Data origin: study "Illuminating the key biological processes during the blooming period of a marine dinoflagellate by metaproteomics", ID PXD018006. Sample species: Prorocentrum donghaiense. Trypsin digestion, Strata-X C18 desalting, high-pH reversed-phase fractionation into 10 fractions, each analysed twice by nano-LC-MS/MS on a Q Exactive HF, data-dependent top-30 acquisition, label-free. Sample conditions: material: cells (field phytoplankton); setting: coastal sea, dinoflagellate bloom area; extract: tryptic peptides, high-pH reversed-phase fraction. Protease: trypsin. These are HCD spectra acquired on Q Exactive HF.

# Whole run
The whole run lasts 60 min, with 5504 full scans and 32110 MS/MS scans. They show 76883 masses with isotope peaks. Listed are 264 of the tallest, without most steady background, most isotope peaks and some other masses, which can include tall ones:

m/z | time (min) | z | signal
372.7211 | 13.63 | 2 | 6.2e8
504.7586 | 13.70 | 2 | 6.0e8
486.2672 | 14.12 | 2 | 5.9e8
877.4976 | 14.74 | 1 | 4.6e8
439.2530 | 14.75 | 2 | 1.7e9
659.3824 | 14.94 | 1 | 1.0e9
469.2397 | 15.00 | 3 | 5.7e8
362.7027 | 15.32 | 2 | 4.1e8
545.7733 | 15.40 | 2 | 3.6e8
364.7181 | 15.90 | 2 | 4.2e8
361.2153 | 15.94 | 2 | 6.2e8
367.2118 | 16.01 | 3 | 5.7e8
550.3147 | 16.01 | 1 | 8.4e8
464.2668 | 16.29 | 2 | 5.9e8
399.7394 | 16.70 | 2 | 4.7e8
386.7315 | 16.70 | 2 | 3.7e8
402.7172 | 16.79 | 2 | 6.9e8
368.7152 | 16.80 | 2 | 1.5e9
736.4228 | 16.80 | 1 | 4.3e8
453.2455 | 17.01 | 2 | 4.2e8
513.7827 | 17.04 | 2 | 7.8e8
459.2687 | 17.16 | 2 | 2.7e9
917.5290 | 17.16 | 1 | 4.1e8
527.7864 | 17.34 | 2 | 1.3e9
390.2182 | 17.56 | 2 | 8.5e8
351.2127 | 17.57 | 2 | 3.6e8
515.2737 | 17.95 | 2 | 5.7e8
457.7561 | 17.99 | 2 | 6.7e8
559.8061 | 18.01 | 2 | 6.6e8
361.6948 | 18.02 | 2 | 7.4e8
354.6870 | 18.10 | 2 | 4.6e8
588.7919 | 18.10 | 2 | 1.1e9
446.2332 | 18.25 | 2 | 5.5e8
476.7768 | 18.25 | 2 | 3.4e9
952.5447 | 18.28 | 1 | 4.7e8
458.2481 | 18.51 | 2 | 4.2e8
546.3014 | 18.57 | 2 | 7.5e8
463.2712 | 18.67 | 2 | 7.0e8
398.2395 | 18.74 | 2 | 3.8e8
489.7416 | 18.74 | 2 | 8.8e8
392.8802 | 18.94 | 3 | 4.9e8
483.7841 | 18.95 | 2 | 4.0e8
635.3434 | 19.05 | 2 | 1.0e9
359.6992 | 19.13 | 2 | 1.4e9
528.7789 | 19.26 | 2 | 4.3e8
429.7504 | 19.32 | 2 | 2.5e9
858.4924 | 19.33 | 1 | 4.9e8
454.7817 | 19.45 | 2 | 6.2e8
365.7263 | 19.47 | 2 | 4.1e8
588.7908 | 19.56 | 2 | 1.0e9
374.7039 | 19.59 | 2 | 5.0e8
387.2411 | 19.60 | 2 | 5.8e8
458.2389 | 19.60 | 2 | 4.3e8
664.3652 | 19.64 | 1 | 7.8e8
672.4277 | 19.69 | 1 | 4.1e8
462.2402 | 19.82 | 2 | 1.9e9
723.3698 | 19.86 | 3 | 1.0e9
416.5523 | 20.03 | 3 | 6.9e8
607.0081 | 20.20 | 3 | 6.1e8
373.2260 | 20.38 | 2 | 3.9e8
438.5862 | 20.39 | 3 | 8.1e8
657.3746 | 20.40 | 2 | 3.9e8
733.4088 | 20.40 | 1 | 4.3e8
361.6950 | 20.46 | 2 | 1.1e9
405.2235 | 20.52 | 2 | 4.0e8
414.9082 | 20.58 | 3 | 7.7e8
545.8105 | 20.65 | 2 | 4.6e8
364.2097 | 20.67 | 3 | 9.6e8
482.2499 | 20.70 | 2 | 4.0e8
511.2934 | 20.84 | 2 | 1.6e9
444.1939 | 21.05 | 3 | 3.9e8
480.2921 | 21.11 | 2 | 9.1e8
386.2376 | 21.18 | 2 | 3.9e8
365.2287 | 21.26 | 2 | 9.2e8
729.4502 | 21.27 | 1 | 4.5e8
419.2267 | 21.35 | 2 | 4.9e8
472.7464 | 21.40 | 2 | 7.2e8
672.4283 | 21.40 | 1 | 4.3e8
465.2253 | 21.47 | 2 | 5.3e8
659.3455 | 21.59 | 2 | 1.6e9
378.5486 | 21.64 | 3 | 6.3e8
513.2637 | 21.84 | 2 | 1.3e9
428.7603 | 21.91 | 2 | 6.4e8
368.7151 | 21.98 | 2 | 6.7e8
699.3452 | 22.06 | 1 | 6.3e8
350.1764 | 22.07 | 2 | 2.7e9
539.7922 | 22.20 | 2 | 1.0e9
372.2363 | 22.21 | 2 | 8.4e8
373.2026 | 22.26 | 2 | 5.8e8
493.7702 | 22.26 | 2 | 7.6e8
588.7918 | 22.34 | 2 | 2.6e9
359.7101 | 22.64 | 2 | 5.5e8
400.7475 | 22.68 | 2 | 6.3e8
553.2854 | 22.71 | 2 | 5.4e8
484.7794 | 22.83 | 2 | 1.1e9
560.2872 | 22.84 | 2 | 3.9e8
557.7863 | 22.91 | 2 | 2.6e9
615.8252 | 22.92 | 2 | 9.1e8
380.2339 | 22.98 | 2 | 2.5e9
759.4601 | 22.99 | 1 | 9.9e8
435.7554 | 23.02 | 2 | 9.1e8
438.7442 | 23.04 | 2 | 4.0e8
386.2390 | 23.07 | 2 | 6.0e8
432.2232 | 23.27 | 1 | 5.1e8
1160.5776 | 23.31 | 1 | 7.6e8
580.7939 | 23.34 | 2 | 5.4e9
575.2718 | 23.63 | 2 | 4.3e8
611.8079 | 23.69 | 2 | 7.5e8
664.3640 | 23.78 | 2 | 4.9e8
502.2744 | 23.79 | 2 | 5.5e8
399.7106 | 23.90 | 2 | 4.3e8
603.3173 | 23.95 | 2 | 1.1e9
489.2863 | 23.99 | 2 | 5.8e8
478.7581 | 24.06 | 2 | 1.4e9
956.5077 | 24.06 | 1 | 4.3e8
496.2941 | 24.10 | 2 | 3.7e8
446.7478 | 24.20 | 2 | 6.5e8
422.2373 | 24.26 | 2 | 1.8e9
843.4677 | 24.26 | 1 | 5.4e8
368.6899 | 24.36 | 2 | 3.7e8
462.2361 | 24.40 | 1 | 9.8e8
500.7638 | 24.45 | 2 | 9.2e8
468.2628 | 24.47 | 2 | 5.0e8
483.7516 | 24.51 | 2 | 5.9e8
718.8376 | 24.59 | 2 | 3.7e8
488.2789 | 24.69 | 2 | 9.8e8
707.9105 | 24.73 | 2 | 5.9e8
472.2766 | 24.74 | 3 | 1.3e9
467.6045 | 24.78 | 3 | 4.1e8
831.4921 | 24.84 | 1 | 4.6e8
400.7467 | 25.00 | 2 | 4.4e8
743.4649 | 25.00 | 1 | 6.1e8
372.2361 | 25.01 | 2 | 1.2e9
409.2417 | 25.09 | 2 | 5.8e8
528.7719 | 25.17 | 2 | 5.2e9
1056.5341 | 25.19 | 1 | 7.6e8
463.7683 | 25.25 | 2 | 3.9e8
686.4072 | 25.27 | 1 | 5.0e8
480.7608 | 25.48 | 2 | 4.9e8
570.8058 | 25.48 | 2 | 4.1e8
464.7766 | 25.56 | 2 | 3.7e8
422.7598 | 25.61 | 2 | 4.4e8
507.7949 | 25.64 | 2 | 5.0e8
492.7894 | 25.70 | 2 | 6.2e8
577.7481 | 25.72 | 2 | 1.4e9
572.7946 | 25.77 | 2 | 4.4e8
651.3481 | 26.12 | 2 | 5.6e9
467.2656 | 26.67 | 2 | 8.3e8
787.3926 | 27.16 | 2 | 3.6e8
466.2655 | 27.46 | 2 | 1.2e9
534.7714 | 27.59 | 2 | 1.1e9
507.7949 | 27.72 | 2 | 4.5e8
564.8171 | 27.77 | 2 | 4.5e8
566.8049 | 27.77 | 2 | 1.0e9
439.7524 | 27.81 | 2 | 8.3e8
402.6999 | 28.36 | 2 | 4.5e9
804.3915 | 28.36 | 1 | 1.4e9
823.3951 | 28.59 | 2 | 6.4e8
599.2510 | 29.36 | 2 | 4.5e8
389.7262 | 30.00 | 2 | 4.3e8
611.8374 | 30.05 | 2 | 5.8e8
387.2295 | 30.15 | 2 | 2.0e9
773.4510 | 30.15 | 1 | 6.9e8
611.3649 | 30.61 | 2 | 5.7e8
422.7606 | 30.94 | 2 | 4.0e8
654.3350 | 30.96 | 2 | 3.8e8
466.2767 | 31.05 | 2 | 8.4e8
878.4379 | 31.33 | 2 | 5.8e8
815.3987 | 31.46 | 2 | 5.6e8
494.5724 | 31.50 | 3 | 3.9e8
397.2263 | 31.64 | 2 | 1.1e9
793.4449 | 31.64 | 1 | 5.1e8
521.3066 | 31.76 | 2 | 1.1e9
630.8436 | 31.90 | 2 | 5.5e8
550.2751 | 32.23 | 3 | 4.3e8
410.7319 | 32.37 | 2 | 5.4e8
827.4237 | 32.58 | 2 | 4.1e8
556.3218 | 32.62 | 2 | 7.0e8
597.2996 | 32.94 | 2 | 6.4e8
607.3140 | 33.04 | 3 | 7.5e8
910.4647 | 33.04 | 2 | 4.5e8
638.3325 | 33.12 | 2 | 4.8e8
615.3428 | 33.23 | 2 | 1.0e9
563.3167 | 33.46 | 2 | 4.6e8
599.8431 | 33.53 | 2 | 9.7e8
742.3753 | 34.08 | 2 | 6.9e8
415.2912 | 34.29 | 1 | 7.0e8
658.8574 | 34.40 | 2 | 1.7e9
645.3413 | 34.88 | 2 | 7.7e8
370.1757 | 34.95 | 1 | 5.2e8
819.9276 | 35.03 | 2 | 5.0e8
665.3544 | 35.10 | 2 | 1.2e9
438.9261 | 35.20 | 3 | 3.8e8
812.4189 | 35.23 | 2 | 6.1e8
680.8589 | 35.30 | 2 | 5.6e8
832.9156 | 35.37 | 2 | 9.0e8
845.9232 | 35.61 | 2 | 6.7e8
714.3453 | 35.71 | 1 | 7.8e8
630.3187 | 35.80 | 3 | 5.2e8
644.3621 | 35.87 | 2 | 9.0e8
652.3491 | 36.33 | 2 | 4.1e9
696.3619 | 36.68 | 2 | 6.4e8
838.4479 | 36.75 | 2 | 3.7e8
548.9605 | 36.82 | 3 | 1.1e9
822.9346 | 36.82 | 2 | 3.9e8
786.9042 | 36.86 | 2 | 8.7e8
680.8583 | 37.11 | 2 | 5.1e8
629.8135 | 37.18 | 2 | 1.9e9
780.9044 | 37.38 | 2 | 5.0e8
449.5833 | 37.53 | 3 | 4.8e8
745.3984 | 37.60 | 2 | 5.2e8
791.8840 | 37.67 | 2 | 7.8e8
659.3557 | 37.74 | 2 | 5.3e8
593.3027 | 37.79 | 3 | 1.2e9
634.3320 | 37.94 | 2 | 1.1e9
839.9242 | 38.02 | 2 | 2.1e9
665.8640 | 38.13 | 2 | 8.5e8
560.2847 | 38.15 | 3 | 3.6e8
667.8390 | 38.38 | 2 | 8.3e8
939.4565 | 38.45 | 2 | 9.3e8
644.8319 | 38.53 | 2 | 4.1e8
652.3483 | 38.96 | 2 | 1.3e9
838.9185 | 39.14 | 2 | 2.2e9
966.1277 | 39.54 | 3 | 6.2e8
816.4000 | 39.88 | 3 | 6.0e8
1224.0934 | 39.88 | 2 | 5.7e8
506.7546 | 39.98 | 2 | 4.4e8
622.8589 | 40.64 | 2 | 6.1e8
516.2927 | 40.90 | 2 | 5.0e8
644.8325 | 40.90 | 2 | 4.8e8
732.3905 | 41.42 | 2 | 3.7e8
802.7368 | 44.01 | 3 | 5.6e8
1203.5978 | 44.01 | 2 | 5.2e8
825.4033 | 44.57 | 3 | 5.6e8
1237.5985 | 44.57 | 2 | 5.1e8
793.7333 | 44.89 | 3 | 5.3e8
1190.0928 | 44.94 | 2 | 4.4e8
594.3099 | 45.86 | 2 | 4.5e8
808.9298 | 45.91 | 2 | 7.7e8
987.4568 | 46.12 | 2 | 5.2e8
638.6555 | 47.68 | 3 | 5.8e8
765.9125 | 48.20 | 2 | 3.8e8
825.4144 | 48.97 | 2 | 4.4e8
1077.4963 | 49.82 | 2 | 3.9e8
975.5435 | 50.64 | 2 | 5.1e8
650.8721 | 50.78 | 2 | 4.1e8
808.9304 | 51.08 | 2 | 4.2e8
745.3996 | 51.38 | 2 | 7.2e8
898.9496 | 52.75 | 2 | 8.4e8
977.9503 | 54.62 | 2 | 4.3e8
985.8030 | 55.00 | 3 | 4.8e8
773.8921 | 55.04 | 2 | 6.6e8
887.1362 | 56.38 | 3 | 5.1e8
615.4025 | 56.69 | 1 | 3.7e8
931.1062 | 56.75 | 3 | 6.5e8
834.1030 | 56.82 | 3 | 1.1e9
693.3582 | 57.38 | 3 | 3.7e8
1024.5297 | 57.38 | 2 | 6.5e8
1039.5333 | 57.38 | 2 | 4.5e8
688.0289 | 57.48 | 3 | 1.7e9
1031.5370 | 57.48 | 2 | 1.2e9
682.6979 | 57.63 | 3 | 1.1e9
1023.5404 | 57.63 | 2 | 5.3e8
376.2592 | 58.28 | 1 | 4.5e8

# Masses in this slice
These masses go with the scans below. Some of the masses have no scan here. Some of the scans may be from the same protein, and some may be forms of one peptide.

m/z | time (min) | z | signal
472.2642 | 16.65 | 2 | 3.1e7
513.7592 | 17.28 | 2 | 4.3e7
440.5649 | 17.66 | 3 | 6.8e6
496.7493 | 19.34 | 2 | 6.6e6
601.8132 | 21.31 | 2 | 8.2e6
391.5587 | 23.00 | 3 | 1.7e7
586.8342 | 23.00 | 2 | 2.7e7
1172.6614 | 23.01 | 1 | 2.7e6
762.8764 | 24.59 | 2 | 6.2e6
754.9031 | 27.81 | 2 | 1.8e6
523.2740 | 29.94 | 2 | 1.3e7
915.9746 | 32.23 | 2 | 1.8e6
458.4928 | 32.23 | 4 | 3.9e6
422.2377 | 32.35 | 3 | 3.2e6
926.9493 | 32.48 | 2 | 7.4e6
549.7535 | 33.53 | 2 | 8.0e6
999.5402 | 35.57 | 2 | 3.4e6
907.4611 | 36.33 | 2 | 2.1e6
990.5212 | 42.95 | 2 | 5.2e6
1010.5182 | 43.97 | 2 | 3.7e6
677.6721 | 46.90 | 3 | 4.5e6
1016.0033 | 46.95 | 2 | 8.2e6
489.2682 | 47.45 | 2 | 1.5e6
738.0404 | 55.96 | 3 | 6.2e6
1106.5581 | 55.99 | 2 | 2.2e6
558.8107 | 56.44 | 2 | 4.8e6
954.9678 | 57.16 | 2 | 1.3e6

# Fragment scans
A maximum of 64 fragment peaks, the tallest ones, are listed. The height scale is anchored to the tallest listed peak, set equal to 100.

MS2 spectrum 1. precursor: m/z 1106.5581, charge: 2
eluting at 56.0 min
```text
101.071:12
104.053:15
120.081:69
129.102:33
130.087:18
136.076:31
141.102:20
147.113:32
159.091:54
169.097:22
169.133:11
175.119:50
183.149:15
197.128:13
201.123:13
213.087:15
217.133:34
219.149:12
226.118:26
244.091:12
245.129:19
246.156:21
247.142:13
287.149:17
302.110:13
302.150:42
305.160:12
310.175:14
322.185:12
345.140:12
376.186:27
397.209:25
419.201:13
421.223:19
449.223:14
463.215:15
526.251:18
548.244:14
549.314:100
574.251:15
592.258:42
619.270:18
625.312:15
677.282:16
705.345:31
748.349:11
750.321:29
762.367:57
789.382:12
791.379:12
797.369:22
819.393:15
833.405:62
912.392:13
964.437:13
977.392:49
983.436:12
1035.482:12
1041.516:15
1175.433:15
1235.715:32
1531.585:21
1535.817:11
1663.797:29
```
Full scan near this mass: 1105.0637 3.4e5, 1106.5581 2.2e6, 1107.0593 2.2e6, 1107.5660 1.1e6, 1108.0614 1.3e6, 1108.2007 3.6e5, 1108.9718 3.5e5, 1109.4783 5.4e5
Peptide call: FRDEEGQDVLLFVDNIFR, 90%
Protein: ATP synthase subunit beta (PCOR1329_LOCUS64406, A0ABN9W8K3, Prorocentrum cordatum)
Explained peaks: 175.119: y1; 322.185: y2; 549.314: y4; 1235.715: y10; 1535.817: y13; 419.201: b3; 548.244: b4; 677.282: b5; 977.392: b8; 1663.797: b14; 305.160: y2-NH3; 287.149: b2-NH3; 101.071: imm. Q; 120.081: imm. F

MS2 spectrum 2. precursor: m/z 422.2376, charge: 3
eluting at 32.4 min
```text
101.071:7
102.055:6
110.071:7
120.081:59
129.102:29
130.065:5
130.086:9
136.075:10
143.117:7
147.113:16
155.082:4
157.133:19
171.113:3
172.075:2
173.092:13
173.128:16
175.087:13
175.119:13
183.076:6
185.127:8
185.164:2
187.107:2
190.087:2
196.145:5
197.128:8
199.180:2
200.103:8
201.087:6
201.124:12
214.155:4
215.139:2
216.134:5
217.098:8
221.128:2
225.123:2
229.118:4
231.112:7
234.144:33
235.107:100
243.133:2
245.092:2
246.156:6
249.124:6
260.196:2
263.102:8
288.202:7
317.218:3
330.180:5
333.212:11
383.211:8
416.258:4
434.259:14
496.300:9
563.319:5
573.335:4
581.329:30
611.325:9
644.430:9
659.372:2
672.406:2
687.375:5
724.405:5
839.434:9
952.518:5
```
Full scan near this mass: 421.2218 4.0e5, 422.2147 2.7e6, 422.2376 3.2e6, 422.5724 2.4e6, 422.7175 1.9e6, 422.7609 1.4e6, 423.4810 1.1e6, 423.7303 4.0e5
Peptide call: LAQLDLDLHAR, 99%
Protein: PDZ domain-containing protein (PCOR1329_LOCUS19607, A0ABN9RCT9, Prorocentrum cordatum)
Explained peaks: 175.119: y1; 246.156: y2; 383.211: y3; 496.300: y4; 611.325: y5; 724.405: y6; 839.434: y7; 952.518: y8; 185.127: b2; 157.133: a2; 101.071: imm. Q; 110.071: imm. H

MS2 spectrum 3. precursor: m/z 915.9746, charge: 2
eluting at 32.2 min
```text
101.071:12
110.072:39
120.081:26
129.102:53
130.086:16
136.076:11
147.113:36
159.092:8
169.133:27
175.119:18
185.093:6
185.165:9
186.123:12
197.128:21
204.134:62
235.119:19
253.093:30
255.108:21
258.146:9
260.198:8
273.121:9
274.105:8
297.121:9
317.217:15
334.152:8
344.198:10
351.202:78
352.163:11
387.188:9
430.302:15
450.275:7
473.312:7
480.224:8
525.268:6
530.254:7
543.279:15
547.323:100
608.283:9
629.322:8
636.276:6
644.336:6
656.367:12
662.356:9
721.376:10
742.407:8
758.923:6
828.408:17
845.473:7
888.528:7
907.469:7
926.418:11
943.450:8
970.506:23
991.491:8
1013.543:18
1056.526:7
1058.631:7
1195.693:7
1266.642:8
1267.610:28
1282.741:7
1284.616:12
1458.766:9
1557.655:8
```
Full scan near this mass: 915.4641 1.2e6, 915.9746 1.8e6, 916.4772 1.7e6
Peptide call: QADPHSHAVILDPVFGK, 99%
Protein: 6-phosphogluconolactonase (PCOR1329_LOCUS42075, A0ABN9TT29, Prorocentrum cordatum)
Explained peaks: 147.113: y1; 204.134: y2; 351.202: y3; 450.275: y4; 547.323: y5; 662.356: y6; 888.528: y8; 1058.631: y10; 1195.693: y11; 1282.741: y12; 758.923: y14(2+); 636.276: b6; 943.450: b9; 1056.526: b10; 1284.616: b12; 129.102: y1-H2O; 130.086: y1-NH3; 186.123: y2-H2O; 644.336: y6-H2O; 297.121: b3-H2O; 926.418: b9-NH3; 1266.642: b12-H2O; 1267.610: b12-NH3; 101.071: a1; 608.283: a6; 907.469: parent-NH3(2+); 169.133: internal-PV-CO; 197.128: internal-PV; 235.119: internal-PH; 344.198: internal-PVF; 530.254: internal-PHSHA; 629.322: internal-PHSHAV; 110.072: imm. H; 120.081: imm. F

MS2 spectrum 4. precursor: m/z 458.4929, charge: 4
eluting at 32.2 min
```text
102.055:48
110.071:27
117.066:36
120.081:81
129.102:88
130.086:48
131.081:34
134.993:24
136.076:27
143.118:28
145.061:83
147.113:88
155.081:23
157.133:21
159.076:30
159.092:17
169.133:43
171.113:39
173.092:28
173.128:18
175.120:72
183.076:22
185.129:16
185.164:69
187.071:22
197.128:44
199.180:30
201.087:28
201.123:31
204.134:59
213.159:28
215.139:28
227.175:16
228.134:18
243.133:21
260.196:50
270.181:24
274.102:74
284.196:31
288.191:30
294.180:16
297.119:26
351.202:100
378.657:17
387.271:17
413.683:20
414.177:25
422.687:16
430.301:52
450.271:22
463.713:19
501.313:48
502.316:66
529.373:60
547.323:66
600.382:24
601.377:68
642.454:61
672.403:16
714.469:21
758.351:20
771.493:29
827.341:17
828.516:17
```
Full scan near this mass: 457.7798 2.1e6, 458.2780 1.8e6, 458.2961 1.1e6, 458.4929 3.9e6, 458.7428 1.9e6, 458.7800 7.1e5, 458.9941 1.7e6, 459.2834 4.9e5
Same neutral mass as scan 3, at another charge and at about the same time. Shared peaks include scan 3's y1, y2, y3, y4 and y5.
Peptide call: QADPHSHAVILDPVFGK, 90%
Protein: 6-phosphogluconolactonase (PCOR1329_LOCUS42075, A0ABN9TT29, Prorocentrum cordatum)
Explained peaks: 147.113: y1; 204.134: y2; 351.202: y3; 450.271: y4; 547.323: y5; 422.687: b8(2+); 129.102: y1-H2O; 130.086: y1-NH3; 183.076: b2-NH3; 297.119: b3-H2O; 378.657: b7-NH3(2+); 827.341: b8-NH3; 413.683: b8-H2O(2+); 414.177: b8-NH3(2+); 463.713: b9-NH3(2+); 284.196: internal-AVI; 110.071: imm. H; 120.081: imm. F

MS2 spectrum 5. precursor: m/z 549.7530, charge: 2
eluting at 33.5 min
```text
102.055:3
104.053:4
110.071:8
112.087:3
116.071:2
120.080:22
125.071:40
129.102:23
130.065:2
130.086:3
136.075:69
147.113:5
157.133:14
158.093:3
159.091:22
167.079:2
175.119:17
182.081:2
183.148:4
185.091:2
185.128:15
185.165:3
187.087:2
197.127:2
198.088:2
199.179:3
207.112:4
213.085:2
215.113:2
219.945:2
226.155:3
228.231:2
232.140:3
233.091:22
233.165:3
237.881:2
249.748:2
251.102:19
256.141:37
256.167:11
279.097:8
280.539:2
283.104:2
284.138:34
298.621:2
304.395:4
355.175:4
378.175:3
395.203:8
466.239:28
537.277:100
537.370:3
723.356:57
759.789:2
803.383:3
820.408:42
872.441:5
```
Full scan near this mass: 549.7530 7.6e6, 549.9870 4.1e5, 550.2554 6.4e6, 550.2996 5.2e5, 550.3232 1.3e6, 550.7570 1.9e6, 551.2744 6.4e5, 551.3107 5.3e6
Peptide call: YDPWAAYGR, 99%
Protein: Protochlorophyllide reductase (PCOR1329_LOCUS57278, A0ABN9VFA2, Prorocentrum cordatum)
Explained peaks: 175.119: y1; 232.140: y2; 395.203: y3; 466.239: y4; 537.277: y5; 723.356: y6; 820.408: y7; 279.097: b2; 158.093: y1-NH3; 215.113: y2-NH3; 378.175: y3-NH3; 803.383: y7-NH3; 251.102: a2; 185.091: internal-DP-CO; 213.085: internal-DP; 284.138: internal-PW; 355.175: internal-PWA; 112.087: imm. R-NH3; 136.075: imm. Y; 159.091: imm. W

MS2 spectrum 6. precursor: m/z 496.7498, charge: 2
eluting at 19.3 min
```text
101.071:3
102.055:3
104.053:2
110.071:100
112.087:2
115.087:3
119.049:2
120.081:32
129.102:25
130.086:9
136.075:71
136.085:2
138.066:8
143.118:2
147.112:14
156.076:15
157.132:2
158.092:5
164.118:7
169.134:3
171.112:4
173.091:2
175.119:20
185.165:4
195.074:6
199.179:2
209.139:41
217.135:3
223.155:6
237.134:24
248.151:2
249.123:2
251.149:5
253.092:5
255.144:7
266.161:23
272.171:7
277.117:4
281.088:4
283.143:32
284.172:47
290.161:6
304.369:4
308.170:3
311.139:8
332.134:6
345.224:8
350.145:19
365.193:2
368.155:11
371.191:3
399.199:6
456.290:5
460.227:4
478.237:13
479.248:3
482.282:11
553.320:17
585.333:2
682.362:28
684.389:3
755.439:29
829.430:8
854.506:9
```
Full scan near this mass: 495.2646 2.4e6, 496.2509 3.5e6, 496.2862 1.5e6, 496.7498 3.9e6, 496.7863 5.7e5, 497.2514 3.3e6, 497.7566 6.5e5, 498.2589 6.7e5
Peptide call: YFEAHGIR, 99%
Protein: Rhodanese domain-containing protein (PCOR1329_LOCUS43293, A0ABN9TXI8, Prorocentrum cordatum)
Explained peaks: 175.119: y1; 345.224: y3; 482.282: y4; 553.320: y5; 682.362: y6; 829.430: y7; 311.139: b2; 158.092: y1-NH3; 283.143: a2; 143.118: internal-GI-CO; 171.112: internal-GI; 249.123: internal-FE-CO; 277.117: internal-FE; 308.170: internal-HGI; 102.055: imm. E; 110.071: imm. H; 112.087: imm. R-NH3; 120.081: imm. F; 136.075: imm. Y

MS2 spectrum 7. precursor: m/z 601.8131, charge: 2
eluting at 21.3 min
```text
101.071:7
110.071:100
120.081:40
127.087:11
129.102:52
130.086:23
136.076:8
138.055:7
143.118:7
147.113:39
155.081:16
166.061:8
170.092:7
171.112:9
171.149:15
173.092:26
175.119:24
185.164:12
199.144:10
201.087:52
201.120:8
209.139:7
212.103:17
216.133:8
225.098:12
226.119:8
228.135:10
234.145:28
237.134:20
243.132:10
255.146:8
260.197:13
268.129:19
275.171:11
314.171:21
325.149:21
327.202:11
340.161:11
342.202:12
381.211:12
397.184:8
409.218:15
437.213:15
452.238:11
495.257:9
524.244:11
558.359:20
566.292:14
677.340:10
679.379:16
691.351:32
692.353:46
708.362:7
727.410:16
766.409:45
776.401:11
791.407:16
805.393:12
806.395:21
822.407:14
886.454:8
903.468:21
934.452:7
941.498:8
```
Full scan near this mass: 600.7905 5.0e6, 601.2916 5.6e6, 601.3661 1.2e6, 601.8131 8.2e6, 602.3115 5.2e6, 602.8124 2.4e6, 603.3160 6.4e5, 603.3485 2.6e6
Peptide call: AEVHSLANFSK, 99%
Protein: EF-hand domain-containing protein (PCOR1329_LOCUS69824, A0ABN9WR78, Prorocentrum cordatum)
Explained peaks: 147.113: y1; 234.145: y2; 381.211: y3; 495.257: y4; 566.292: y5; 679.379: y6; 766.409: y7; 903.468: y8; 452.238: y8(2+); 201.087: b2; 437.213: b4; 524.244: b5; 708.362: b7; 822.407: b8; 129.102: y1-H2O; 130.086: y1-NH3; 216.133: y2-H2O; 173.092: a2; 409.218: a4; 209.139: internal-VH-CO; 225.098: internal-HS; 237.134: internal-VH; 110.071: imm. H; 120.081: imm. F

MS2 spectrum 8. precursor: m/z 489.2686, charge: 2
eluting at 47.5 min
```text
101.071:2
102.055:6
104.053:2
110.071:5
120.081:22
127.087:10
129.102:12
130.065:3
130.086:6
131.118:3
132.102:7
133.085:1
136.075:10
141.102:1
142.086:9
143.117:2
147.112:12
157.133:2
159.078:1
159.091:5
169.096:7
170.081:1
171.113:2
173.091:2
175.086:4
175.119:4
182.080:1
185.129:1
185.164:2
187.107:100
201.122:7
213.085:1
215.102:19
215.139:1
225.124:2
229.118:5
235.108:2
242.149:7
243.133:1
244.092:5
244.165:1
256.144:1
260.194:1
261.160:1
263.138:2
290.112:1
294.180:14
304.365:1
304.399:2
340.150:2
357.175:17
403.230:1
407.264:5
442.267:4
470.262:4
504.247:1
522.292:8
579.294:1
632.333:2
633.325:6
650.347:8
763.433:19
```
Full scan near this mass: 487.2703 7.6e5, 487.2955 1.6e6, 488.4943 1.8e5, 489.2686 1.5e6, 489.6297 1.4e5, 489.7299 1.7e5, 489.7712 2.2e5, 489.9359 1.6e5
Peptide call: DVLQDIFK, 99%
Protein: Uncharacterized protein (PCOR1329_LOCUS60549, A0ABN9VRD3, Prorocentrum cordatum)
Explained peaks: 147.112: y1; 294.180: y2; 407.264: y3; 522.292: y4; 650.347: y5; 763.433: y6; 215.102: b2; 129.102: y1-H2O; 130.086: y1-NH3; 632.333: y5-H2O; 633.325: y5-NH3; 187.107: a2; 201.122: internal-DI-CO; 229.118: internal-DI; 242.149: internal-LQ; 244.092: internal-QD; 261.160: internal-IF; 357.175: internal-LQD; 470.262: internal-LQDI; 504.247: internal-QDIF; 101.071: imm. Q; 120.081: imm. F

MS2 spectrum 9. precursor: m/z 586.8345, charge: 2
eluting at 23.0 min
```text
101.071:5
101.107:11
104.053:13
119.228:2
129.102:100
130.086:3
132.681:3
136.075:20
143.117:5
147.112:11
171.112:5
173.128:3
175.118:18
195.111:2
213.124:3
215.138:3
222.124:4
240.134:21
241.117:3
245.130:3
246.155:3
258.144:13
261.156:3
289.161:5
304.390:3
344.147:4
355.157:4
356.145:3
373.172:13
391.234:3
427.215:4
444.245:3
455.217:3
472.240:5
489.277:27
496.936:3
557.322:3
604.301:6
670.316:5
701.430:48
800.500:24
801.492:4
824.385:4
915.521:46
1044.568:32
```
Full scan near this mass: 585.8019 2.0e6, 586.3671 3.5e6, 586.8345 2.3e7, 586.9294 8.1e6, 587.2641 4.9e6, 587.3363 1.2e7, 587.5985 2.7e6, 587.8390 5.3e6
Peptide call: KEDVIVSIGGR, 99%
Protein: Lysine--tRNA ligase (PCOR1329_LOCUS82900, A0ABN9Y6C6, Prorocentrum cordatum)
Explained peaks: 175.118: y1; 289.161: y3; 489.277: y5; 701.430: y7; 800.500: y8; 915.521: y9; 1044.568: y10; 258.144: b2; 373.172: b3; 472.240: b4; 240.134: b2-H2O; 241.117: b2-NH3; 355.157: b3-H2O; 356.145: b3-NH3; 455.217: b4-NH3; 101.107: a1; 444.245: a4; 143.117: internal-IG-CO; 171.112: internal-IG; 344.147: internal-EDV

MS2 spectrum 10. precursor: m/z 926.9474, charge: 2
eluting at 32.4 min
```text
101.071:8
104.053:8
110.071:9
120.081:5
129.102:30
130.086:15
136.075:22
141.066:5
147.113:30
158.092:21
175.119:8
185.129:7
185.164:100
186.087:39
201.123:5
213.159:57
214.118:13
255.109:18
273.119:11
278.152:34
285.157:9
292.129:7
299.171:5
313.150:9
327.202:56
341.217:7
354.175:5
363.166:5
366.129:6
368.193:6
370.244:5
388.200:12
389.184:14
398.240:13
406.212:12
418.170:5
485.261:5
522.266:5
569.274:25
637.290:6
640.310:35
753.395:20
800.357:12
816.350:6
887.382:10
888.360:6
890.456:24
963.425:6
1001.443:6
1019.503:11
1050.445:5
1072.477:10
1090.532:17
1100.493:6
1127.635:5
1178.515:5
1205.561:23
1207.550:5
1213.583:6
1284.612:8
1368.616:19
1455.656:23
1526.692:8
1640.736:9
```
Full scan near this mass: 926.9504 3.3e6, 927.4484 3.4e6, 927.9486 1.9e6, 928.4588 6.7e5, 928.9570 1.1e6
Peptide call: LVNASYDAEHLAYQMK, 75%
Explained peaks: 147.113: y1; 278.152: y2; 406.212: y3; 569.274: y4; 640.310: y5; 753.395: y6; 890.456: y7; 1019.503: y8; 1090.532: y9; 1205.561: y10; 1368.616: y11; 1455.656: y12; 1526.692: y13; 1640.736: y14; 213.159: b2; 327.202: b3; 398.240: b4; 1100.493: b10; 1213.583: b11; 1284.612: b12; 129.102: y1-H2O; 130.086: y1-NH3; 388.200: y3-H2O; 389.184: y3-NH3; 185.164: a2; 370.244: a4; 158.092: internal-NA-CO; 185.129: internal-LA; 186.087: internal-NA; 214.118: internal-VN; 255.109: internal-NAS-H2O; 273.119: internal-NAS; 285.157: internal-VNA; 292.129: internal-YQ; 363.166: internal-AYQ; 366.129: internal-SYD; 101.071: imm. Q; 104.053: imm. M; 110.071: imm. H; 136.075: imm. Y

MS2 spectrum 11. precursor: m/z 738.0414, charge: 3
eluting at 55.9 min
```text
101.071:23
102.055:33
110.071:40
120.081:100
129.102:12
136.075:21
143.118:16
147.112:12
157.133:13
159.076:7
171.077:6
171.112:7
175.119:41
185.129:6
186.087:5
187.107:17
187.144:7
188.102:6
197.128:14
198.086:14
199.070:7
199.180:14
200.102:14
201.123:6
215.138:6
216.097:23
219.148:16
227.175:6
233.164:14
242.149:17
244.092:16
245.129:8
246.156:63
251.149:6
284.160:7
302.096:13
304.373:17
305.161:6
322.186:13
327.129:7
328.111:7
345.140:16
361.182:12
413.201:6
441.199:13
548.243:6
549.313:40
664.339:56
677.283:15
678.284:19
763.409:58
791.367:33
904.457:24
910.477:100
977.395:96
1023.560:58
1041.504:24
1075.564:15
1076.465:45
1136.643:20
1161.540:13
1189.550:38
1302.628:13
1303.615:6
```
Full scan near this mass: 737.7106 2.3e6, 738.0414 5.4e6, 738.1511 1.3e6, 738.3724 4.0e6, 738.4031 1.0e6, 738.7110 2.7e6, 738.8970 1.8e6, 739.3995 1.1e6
The same neutral mass as scan 1, at another charge and at about the same time. Shared peaks include that scan's b4, b5, b8, y1, y2 and y4.
Peptide call: FRDEEGQDVLLFVDNIFR, 99%
Protein: ATP synthase subunit beta (PCOR1329_LOCUS64406, A0ABN9W8K3, Prorocentrum cordatum)
Explained peaks: 175.119: y1; 322.186: y2; 549.313: y4; 664.339: y5; 763.409: y6; 910.477: y7; 1023.560: y8; 1136.643: y9; 548.243: b4; 677.283: b5; 977.395: b8; 1076.465: b9; 1189.550: b10; 1302.628: b11; 305.161: y2-NH3; 186.087: internal-GQ; 199.180: internal-LL-CO; 216.097: internal-QD-CO; 227.175: internal-LL; 244.092: internal-QD; 101.071: imm. Q; 102.055: imm. E; 120.081: imm. F

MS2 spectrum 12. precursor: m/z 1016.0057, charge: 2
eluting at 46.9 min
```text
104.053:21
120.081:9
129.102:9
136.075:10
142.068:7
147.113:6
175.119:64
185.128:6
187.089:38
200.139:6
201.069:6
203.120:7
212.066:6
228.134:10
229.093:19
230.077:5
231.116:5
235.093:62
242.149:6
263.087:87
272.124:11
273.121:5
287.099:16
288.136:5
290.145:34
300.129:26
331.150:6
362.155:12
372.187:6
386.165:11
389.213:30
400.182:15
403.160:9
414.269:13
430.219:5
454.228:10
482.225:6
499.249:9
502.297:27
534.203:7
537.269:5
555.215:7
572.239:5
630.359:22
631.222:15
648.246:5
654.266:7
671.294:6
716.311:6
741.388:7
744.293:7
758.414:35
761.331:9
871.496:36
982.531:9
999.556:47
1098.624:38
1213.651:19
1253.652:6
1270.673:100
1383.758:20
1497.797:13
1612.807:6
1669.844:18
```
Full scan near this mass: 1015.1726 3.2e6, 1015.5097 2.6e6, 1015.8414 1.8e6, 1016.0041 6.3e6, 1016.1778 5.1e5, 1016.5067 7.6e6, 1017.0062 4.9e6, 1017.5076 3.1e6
Peptide call: MMVGDNLGDVQLQQLVDR, 99%
Protein: EF-hand domain-containing protein (PCOR1329_LOCUS69824, A0ABN9WR78, Prorocentrum cordatum)
Explained peaks: 175.119: y1; 290.145: y2; 389.213: y3; 502.297: y4; 630.359: y5; 758.414: y6; 871.496: y7; 999.556: y8; 1098.624: y9; 1213.651: y10; 1270.673: y11; 1383.758: y12; 1497.797: y13; 1669.844: y15; 263.087: b2; 362.155: b3; 534.203: b5; 648.246: b6; 761.331: b7; 273.121: y2-NH3; 372.187: y3-NH3; 741.388: y6-NH3; 982.531: y8-NH3; 1253.652: y11-NH3; 631.222: b6-NH3; 235.093: a2; 200.139: internal-NL-CO; 203.120: internal-MV-CO; 228.134: internal-NL; 230.077: internal-DN; 231.116: internal-MV; 242.149: internal-QL; 272.124: internal-VGD; 287.099: internal-GDN; 288.136: internal-MVG; 386.165: internal-VGDN; 400.182: internal-GDNL; 104.053: imm. M

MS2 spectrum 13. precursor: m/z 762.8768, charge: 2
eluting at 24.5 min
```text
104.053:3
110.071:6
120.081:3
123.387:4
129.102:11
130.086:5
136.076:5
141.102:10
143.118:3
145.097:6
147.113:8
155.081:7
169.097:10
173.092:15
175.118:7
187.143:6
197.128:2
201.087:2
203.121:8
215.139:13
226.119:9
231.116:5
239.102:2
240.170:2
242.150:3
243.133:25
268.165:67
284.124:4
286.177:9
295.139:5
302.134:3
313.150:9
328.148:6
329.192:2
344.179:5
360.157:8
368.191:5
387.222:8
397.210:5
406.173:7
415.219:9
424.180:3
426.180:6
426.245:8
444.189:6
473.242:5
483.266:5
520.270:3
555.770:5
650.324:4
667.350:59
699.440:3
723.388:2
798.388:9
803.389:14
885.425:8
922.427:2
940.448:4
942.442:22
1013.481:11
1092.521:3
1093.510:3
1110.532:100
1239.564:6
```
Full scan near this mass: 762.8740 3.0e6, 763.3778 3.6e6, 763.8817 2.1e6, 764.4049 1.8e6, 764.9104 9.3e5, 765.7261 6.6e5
Peptide call: ATLEPAGSMPSGPPGR, 99%
Protein: 6-phosphogluconolactonase (PCOR1329_LOCUS42075, A0ABN9TT29, Prorocentrum cordatum)
Explained peaks: 175.118: y1; 329.192: y3; 426.245: y4; 483.266: y5; 667.350: y7; 798.388: y8; 885.425: y9; 942.442: y10; 1013.481: y11; 1110.532: y12; 555.770: y12(2+); 1239.564: y13; 173.092: b2; 286.177: b3; 415.219: b4; 650.324: y7-NH3; 1092.521: y12-H2O; 1093.510: y12-NH3; 155.081: b2-H2O; 268.165: b3-H2O; 397.210: b4-H2O; 145.097: a2; 387.222: a4; 141.102: internal-PA-CO; 169.097: internal-PA; 187.143: internal-TL-CO; 197.128: internal-TL-H2O; 215.139: internal-TL; 226.119: internal-PAG; 243.133: internal-LE; 313.150: internal-PAGS; 344.179: internal-TLE; 444.189: internal-PAGSM; 104.053: imm. M

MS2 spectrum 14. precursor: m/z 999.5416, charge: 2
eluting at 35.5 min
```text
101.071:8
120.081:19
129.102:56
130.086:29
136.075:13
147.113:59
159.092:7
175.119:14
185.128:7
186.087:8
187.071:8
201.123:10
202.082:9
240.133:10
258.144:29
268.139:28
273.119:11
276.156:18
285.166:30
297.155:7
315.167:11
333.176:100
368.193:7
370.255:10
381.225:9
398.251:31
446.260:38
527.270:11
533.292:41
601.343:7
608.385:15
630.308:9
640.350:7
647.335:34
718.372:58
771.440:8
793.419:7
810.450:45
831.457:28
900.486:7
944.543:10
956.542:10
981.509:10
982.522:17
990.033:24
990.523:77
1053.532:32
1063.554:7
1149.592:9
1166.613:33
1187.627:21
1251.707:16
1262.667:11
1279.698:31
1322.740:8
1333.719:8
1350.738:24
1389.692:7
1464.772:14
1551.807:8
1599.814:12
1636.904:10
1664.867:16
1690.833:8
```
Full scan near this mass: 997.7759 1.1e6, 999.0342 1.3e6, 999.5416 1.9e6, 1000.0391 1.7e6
Peptide call: QRIPLSDNEIIASNLGEK at M+1, 98%
Protein: EF-hand domain-containing protein (PCOR1329_LOCUS48601, A0ABN9UHM9, Prorocentrum cordatum)
Explained peaks: 147.113: y1; 276.156: y2; 333.176: y3; 446.260: y4; 647.335: y6; 718.372: y7; 831.457: y8; 944.543: y9; 1187.627: y11; 1389.692: y13; 1599.814: y15; 285.166: b2; 398.251: b3; 608.385: b5; 810.450: b7; 1053.532: b9; 527.270: b9(2+); 1166.613: b10; 1279.698: b11; 640.350: b11(2+); 1350.738: b12; 1551.807: b14; 129.102: y1-H2O; 130.086: y1-NH3; 258.144: y2-H2O; 315.167: y3-H2O; 630.308: y6-NH3; 268.139: b2-NH3; 381.225: b3-NH3; 793.419: b7-NH3; 1149.592: b10-NH3; 1262.667: b11-NH3; 1333.719: b12-NH3; 101.071: a1; 370.255: a3; 1251.707: a11; 1322.740: a12; 990.033: parent-H2O(2+); 990.523: parent-NH3(2+); 185.128: internal-IA; 187.071: internal-GE; 201.123: internal-LS; 202.082: internal-SN; 273.119: internal-ASN

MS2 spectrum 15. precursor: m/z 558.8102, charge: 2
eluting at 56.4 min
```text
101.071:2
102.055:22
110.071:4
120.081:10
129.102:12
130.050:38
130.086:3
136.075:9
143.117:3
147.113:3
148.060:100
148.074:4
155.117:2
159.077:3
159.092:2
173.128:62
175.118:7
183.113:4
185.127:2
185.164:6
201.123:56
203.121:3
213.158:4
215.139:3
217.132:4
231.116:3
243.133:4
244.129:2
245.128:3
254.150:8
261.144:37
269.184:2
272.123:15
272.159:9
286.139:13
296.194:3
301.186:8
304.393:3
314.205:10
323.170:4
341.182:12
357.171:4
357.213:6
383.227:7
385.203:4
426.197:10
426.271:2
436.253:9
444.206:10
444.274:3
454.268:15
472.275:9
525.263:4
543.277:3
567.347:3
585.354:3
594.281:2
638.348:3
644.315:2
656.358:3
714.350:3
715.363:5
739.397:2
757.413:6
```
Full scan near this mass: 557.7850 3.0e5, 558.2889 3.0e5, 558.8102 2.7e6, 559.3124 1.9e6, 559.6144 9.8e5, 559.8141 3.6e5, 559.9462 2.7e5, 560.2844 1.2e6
Peptide call: SLLSALGDVLE, 99%
Protein: RAP domain-containing protein (PCOR1329_LOCUS62864, A0ABN9W0C8, Prorocentrum cordatum)
Explained peaks: 148.060: y1; 261.144: y2; 201.123: b2; 314.205: b3; 472.275: b5; 585.354: b6; 757.413: b8; 130.050: y1-H2O; 243.133: y2-H2O; 183.113: b2-H2O; 296.194: b3-H2O; 383.227: b4-H2O; 454.268: b5-H2O; 567.347: b6-H2O; 739.397: b8-H2O; 173.128: a2; 159.077: internal-SA; 185.127: internal-AL; 185.164: internal-VL-CO; 213.158: internal-VL; 254.150: internal-LSA-H2O; 272.123: internal-GDV; 272.159: internal-LSA; 286.139: internal-LGD; 102.055: imm. E

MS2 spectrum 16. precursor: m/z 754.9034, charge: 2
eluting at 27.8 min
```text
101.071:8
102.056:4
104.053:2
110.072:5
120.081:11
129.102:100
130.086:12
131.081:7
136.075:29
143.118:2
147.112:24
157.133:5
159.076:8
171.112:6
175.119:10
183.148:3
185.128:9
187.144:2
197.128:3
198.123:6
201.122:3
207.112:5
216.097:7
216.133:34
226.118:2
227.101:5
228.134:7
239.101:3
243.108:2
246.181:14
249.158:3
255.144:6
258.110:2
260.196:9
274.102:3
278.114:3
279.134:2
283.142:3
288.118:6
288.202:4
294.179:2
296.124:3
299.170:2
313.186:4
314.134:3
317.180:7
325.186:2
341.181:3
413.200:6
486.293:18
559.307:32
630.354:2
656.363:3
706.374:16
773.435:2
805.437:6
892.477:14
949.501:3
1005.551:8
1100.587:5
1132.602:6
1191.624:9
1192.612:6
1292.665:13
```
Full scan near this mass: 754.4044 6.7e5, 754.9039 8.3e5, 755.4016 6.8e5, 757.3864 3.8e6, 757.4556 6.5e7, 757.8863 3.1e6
Peptide call: SKTGELSVFPSEVK at M+1, 99%
Protein: Lysine--tRNA ligase (PCOR1329_LOCUS82900, A0ABN9Y6C6, Prorocentrum cordatum)
Explained peaks: 147.112: y1; 246.181: y2; 559.307: y5; 706.374: y6; 805.437: y7; 892.477: y8; 1005.551: y9; 1191.624: y11; 1292.665: y12; 216.133: b2; 317.180: b3; 949.501: b9; 129.102: y1-H2O; 130.086: y1-NH3; 198.123: b2-H2O; 299.170: b3-H2O; 288.118: internal-TGE; 296.124: internal-PSE-H2O; 314.134: internal-PSE; 413.200: internal-PSEV; 102.056: imm. E; 120.081: imm. F

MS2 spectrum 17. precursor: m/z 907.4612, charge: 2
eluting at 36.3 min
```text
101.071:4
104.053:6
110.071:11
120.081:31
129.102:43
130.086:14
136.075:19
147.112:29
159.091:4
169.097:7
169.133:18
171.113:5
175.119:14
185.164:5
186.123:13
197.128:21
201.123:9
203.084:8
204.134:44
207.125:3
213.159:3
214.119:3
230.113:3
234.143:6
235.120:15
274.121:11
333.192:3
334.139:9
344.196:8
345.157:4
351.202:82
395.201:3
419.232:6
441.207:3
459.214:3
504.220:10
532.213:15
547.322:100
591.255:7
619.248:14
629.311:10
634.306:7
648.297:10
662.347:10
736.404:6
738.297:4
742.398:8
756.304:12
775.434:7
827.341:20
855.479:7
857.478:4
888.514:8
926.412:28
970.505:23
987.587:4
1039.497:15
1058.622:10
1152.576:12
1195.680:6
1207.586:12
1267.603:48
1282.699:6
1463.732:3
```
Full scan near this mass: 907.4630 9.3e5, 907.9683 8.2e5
Compared with scan 3, the neutral mass is about 17.03 Da lighter. Recurring here: scan 3's y1, y2, y3, y5, y6, y8, y10 and y11. Shifted by that mass: that scan's b6 to 619.248, b9 to 926.412, b10 to 1039.497, b12 to 1267.603.
Peptide call: [-17.0265]-QADPHSHAVILDPVFGK, 99%
Protein: 6-phosphogluconolactonase (PCOR1329_LOCUS42075, A0ABN9TT29, Prorocentrum cordatum)
Explained peaks: 147.112: y1; 204.134: y2; 351.202: y3; 547.322: y5; 662.347: y6; 775.434: y7; 888.514: y8; 987.587: y9; 1058.622: y10; 1195.680: y11; 532.213: b5; 619.248: b6; 756.304: b7; 827.341: b8; 926.412: b9; 1039.497: b10; 1152.576: b11; 1267.603: b12; 634.306: b12(2+); 1463.732: b14; 129.102: y1-H2O; 130.086: y1-NH3; 186.123: y2-H2O; 333.192: y3-H2O; 738.297: b7-H2O; 504.220: a5; 591.255: a6; 169.133: internal-PV-CO; 171.113: internal-AV; 185.164: internal-VI-CO; 197.128: internal-PV; 207.125: internal-PH-CO; 213.159: internal-VI; 235.120: internal-PH; 344.196: internal-PVF; 395.201: internal-SHAV; 629.311: internal-PHSHAV; 101.071: imm. Q; 110.071: imm. H; 120.081: imm. F

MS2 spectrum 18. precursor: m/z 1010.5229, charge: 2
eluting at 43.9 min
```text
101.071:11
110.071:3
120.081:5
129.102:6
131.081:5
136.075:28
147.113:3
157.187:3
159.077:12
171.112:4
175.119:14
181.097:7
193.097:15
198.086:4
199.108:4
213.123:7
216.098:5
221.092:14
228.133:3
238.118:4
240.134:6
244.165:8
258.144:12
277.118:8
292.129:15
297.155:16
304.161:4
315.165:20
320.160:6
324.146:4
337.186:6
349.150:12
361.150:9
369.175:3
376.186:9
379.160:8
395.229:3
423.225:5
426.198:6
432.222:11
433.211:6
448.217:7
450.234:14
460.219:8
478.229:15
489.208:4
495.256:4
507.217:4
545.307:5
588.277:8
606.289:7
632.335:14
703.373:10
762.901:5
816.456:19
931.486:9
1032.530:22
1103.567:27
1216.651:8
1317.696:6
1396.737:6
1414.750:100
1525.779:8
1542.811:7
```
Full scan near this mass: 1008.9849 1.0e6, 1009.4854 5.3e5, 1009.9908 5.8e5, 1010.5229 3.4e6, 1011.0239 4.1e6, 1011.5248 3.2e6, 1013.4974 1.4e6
Peptide call: SAVGYQPTLATDLASLQER, 99%
Protein: ATP synthase subunit beta (PCOR1329_LOCUS64406, A0ABN9W8K3, Prorocentrum cordatum)
Explained peaks: 175.119: y1; 304.161: y2; 432.222: y3; 545.307: y4; 632.335: y5; 703.373: y6; 816.456: y7; 931.486: y8; 1032.530: y9; 1103.567: y10; 1216.651: y11; 1317.696: y12; 1414.750: y13; 1542.811: y14; 159.077: b2; 258.144: b3; 315.165: b4; 478.229: b5; 606.289: b6; 1396.737: y13-H2O; 1525.779: y14-NH3; 762.901: y14-H2O(2+); 240.134: b3-H2O; 297.155: b4-H2O; 460.219: b5-H2O; 588.277: b6-H2O; 131.081: a2; 450.234: a5; 171.112: internal-AV; 181.097: internal-PT-H2O; 193.097: internal-GY-CO; 199.108: internal-PT; 221.092: internal-GY; 228.133: internal-AVG; 292.129: internal-YQ; 320.160: internal-VGY; 349.150: internal-GYQ; 448.217: internal-VGYQ; 101.071: imm. Q; 136.075: imm. Y

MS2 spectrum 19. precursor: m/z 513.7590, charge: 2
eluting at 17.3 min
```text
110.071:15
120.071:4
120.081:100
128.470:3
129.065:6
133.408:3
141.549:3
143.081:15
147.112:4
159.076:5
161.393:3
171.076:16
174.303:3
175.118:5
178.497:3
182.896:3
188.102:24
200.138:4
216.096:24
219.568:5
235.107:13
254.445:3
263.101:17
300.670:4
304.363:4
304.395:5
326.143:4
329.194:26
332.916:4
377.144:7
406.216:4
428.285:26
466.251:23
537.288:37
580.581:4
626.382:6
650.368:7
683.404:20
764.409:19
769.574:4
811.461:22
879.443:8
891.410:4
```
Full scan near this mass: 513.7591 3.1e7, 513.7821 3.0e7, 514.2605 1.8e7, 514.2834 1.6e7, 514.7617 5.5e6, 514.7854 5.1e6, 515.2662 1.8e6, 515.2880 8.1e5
Peptide call: FDNLAHGPR, 99%
Protein: 6-phosphogluconolactonase (PCOR1329_LOCUS42075, A0ABN9TT29, Prorocentrum cordatum)
Explained peaks: 175.118: y1; 329.194: y3; 466.251: y4; 537.288: y5; 650.368: y6; 764.409: y7; 879.443: y8; 263.101: b2; 377.144: b3; 235.107: a2; 110.071: imm. H; 120.081: imm. F

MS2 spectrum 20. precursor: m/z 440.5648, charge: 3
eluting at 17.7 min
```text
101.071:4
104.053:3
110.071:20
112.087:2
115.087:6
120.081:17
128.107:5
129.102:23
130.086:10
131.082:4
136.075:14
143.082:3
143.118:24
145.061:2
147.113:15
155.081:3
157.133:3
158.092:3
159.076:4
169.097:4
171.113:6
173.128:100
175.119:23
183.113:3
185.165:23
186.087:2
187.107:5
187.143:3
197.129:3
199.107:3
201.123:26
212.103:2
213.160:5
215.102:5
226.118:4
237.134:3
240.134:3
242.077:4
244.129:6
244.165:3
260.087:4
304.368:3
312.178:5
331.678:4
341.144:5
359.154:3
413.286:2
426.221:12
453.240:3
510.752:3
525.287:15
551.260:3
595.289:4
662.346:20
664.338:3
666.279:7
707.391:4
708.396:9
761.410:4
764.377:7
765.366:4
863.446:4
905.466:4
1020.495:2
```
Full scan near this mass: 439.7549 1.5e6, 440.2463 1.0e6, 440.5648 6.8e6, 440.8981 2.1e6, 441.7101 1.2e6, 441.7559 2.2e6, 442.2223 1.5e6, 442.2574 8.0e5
Peptide call: SLVDGSVHVNHR, 99%
Protein: RAP domain-containing protein (PCOR1329_LOCUS62864, A0ABN9W0C8, Prorocentrum cordatum)
Explained peaks: 175.119: y1; 312.178: y2; 426.221: y3; 525.287: y4; 662.346: y5; 331.678: y5(2+); 761.410: y6; 905.466: y8; 453.240: y8(2+); 1020.495: y9; 510.752: y9(2+); 201.123: b2; 158.092: y1-NH3; 183.113: b2-H2O; 173.128: a2; 145.061: internal-GS; 169.097: internal-SV-H2O; 185.165: internal-LV-CO; 187.107: internal-SV; 213.160: internal-LV; 215.102: internal-VD; 226.118: internal-GSV-H2O; 237.134: internal-VH; 242.077: internal-DGS-H2O; 244.129: internal-GSV; 260.087: internal-DGS; 359.154: internal-VDGS; 110.071: imm. H; 112.087: imm. R-NH3

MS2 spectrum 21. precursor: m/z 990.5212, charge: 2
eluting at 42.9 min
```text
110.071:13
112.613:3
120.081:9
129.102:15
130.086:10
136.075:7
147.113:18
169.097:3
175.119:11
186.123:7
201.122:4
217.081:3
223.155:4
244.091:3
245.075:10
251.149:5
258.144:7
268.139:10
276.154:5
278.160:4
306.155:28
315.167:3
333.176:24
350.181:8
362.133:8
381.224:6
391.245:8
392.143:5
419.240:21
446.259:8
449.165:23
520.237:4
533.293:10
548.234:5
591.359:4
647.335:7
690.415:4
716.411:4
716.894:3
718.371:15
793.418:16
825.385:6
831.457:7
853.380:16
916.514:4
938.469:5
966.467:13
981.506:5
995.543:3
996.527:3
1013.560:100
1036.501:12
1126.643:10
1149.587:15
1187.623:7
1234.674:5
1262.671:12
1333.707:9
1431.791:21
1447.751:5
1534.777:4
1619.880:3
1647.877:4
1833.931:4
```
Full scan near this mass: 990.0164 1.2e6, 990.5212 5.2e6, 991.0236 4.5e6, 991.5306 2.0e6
Peptide call: [-17.0265]-QRIPLSDNEIIASNLGEK, 95%
Protein: EF-hand domain-containing protein (PCOR1329_LOCUS48601, A0ABN9UHM9, Prorocentrum cordatum)
Explained peaks: 147.113: y1; 276.154: y2; 333.176: y3; 446.259: y4; 647.335: y6; 718.371: y7; 831.457: y8; 1187.623: y11; 268.139: b2; 381.224: b3; 591.359: b5; 793.418: b7; 1036.501: b9; 1149.587: b10; 1262.671: b11; 1333.707: b12; 1534.777: b14; 1647.877: b15; 1833.931: b17; 129.102: y1-H2O; 130.086: y1-NH3; 258.144: y2-H2O; 315.167: y3-H2O; 1234.674: a11; 1619.880: a15

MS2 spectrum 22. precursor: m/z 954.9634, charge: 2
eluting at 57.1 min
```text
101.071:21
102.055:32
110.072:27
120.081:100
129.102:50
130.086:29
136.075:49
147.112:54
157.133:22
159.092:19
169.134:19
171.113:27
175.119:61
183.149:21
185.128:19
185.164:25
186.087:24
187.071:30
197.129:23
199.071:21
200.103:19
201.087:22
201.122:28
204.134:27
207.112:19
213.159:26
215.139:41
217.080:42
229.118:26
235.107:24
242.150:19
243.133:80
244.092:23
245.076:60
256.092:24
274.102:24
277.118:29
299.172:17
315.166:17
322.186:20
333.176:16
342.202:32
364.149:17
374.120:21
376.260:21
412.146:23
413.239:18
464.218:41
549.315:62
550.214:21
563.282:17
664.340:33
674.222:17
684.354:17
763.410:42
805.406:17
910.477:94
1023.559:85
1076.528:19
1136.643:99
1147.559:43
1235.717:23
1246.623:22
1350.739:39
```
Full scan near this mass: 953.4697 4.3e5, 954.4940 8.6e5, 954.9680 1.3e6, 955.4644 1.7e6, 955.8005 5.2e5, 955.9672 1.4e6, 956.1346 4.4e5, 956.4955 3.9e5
Relative to scan 1, this peptide measures about 303.19 Da lighter. Shared peaks include that scan's y1, y2, y4 and y10.
Peptide call: DEEGQDVLLFVDNIFR, 90%
Protein: ATP synthase subunit beta (PCOR1329_LOCUS64406, A0ABN9W8K3, Prorocentrum cordatum)
Explained peaks: 175.119: y1; 322.186: y2; 549.315: y4; 664.340: y5; 763.410: y6; 910.477: y7; 1023.559: y8; 1136.643: y9; 1235.717: y10; 1350.739: y11; 245.076: b2; 374.120: b3; 674.222: b6; 217.080: a2; 101.071: imm. Q; 102.055: imm. E; 120.081: imm. F

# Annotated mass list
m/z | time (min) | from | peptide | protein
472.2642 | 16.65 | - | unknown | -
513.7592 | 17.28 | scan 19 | FDNLAHGPR | 6-phosphogluconolactonase (A0ABN9TT29)
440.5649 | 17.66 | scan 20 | SLVDGSVHVNHR | RAP domain-containing protein (A0ABN9W0C8)
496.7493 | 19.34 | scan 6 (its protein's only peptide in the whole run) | YFEAHGIR | Rhodanese domain-containing protein (A0ABN9TXI8) (rests on one peptide)
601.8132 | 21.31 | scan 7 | AEVHSLANFSK | EF-hand domain-containing protein (A0ABN9WR78)
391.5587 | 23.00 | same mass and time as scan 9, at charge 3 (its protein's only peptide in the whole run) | KEDVIVSIGGR | Lysine--tRNA ligase (A0ABN9Y6C6) (rests on one peptide)
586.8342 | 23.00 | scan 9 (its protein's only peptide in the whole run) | KEDVIVSIGGR | Lysine--tRNA ligase (A0ABN9Y6C6) (rests on one peptide)
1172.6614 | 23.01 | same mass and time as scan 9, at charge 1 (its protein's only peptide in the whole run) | KEDVIVSIGGR | Lysine--tRNA ligase (A0ABN9Y6C6) (rests on one peptide)
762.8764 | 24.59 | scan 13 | ATLEPAGSMPSGPPGR | 6-phosphogluconolactonase (A0ABN9TT29)
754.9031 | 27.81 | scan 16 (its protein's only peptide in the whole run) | SKTGELSVFPSEVK at M+1 | Lysine--tRNA ligase (A0ABN9Y6C6) (rests on one peptide)
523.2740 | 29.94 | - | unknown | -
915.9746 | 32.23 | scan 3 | QADPHSHAVILDPVFGK | 6-phosphogluconolactonase (A0ABN9TT29)
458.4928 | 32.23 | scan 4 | QADPHSHAVILDPVFGK | 6-phosphogluconolactonase (A0ABN9TT29)
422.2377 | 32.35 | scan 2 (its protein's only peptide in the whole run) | LAQLDLDLHAR | PDZ domain-containing protein (A0ABN9RCT9) (rests on one peptide)
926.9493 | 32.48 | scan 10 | LVNASYDAEHLAYQMK (uncertain) | -
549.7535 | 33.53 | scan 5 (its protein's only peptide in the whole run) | YDPWAAYGR | Protochlorophyllide reductase (A0ABN9VFA2) (rests on one peptide)
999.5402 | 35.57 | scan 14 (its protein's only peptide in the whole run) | QRIPLSDNEIIASNLGEK at M+1 | EF-hand domain-containing protein (A0ABN9UHM9) (rests on one peptide)
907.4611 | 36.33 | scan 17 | [-17.0265]-QADPHSHAVILDPVFGK | 6-phosphogluconolactonase (A0ABN9TT29)
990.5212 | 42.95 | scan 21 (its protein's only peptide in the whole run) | [-17.0265]-QRIPLSDNEIIASNLGEK | EF-hand domain-containing protein (A0ABN9UHM9) (rests on one peptide)
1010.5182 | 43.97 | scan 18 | SAVGYQPTLATDLASLQER | ATP synthase subunit beta (A0ABN9W8K3)
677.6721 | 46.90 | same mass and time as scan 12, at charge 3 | MMVGDNLGDVQLQQLVDR | EF-hand domain-containing protein (A0ABN9WR78)
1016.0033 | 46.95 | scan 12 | MMVGDNLGDVQLQQLVDR | EF-hand domain-containing protein (A0ABN9WR78)
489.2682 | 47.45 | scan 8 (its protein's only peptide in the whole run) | DVLQDIFK | Uncharacterized protein (A0ABN9VRD3) (rests on one peptide)
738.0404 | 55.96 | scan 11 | FRDEEGQDVLLFVDNIFR | ATP synthase subunit beta (A0ABN9W8K3)
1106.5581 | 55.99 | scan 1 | FRDEEGQDVLLFVDNIFR | ATP synthase subunit beta (A0ABN9W8K3)
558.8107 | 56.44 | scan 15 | SLLSALGDVLE | RAP domain-containing protein (A0ABN9W0C8)
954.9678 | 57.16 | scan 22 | DEEGQDVLLFVDNIFR | ATP synthase subunit beta (A0ABN9W8K3)

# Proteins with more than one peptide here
- Scans 1, 11, 18 and 22: 3 peptides of ATP synthase subunit beta (PCOR1329_LOCUS64406, A0ABN9W8K3, Prorocentrum cordatum). These scans cover residues 312-329 and 346-364 of its 548 residues.
- Scans 3, 4, 13, 17 and 19: 3 peptides of 6-phosphogluconolactonase (PCOR1329_LOCUS42075, A0ABN9TT29, Prorocentrum cordatum). These scans cover residues 51-59, 214-230 and 250-265 of its 471 residues.
- Scans 7 and 12: 2 peptides of EF-hand domain-containing protein (PCOR1329_LOCUS69824, A0ABN9WR78, Prorocentrum cordatum). These scans cover residues 10-20 and 121-138 of its 176 residues.
- Scans 9 and 16: 2 peptides of Lysine--tRNA ligase (PCOR1329_LOCUS82900, A0ABN9Y6C6, Prorocentrum cordatum). These scans cover residues 100-110 and 170-183 of its 611 residues.
- Scans 15 and 20: 2 peptides of RAP domain-containing protein (PCOR1329_LOCUS62864, A0ABN9W0C8, Prorocentrum cordatum). These scans cover residues 652-663 and 751-761 of its 761 residues.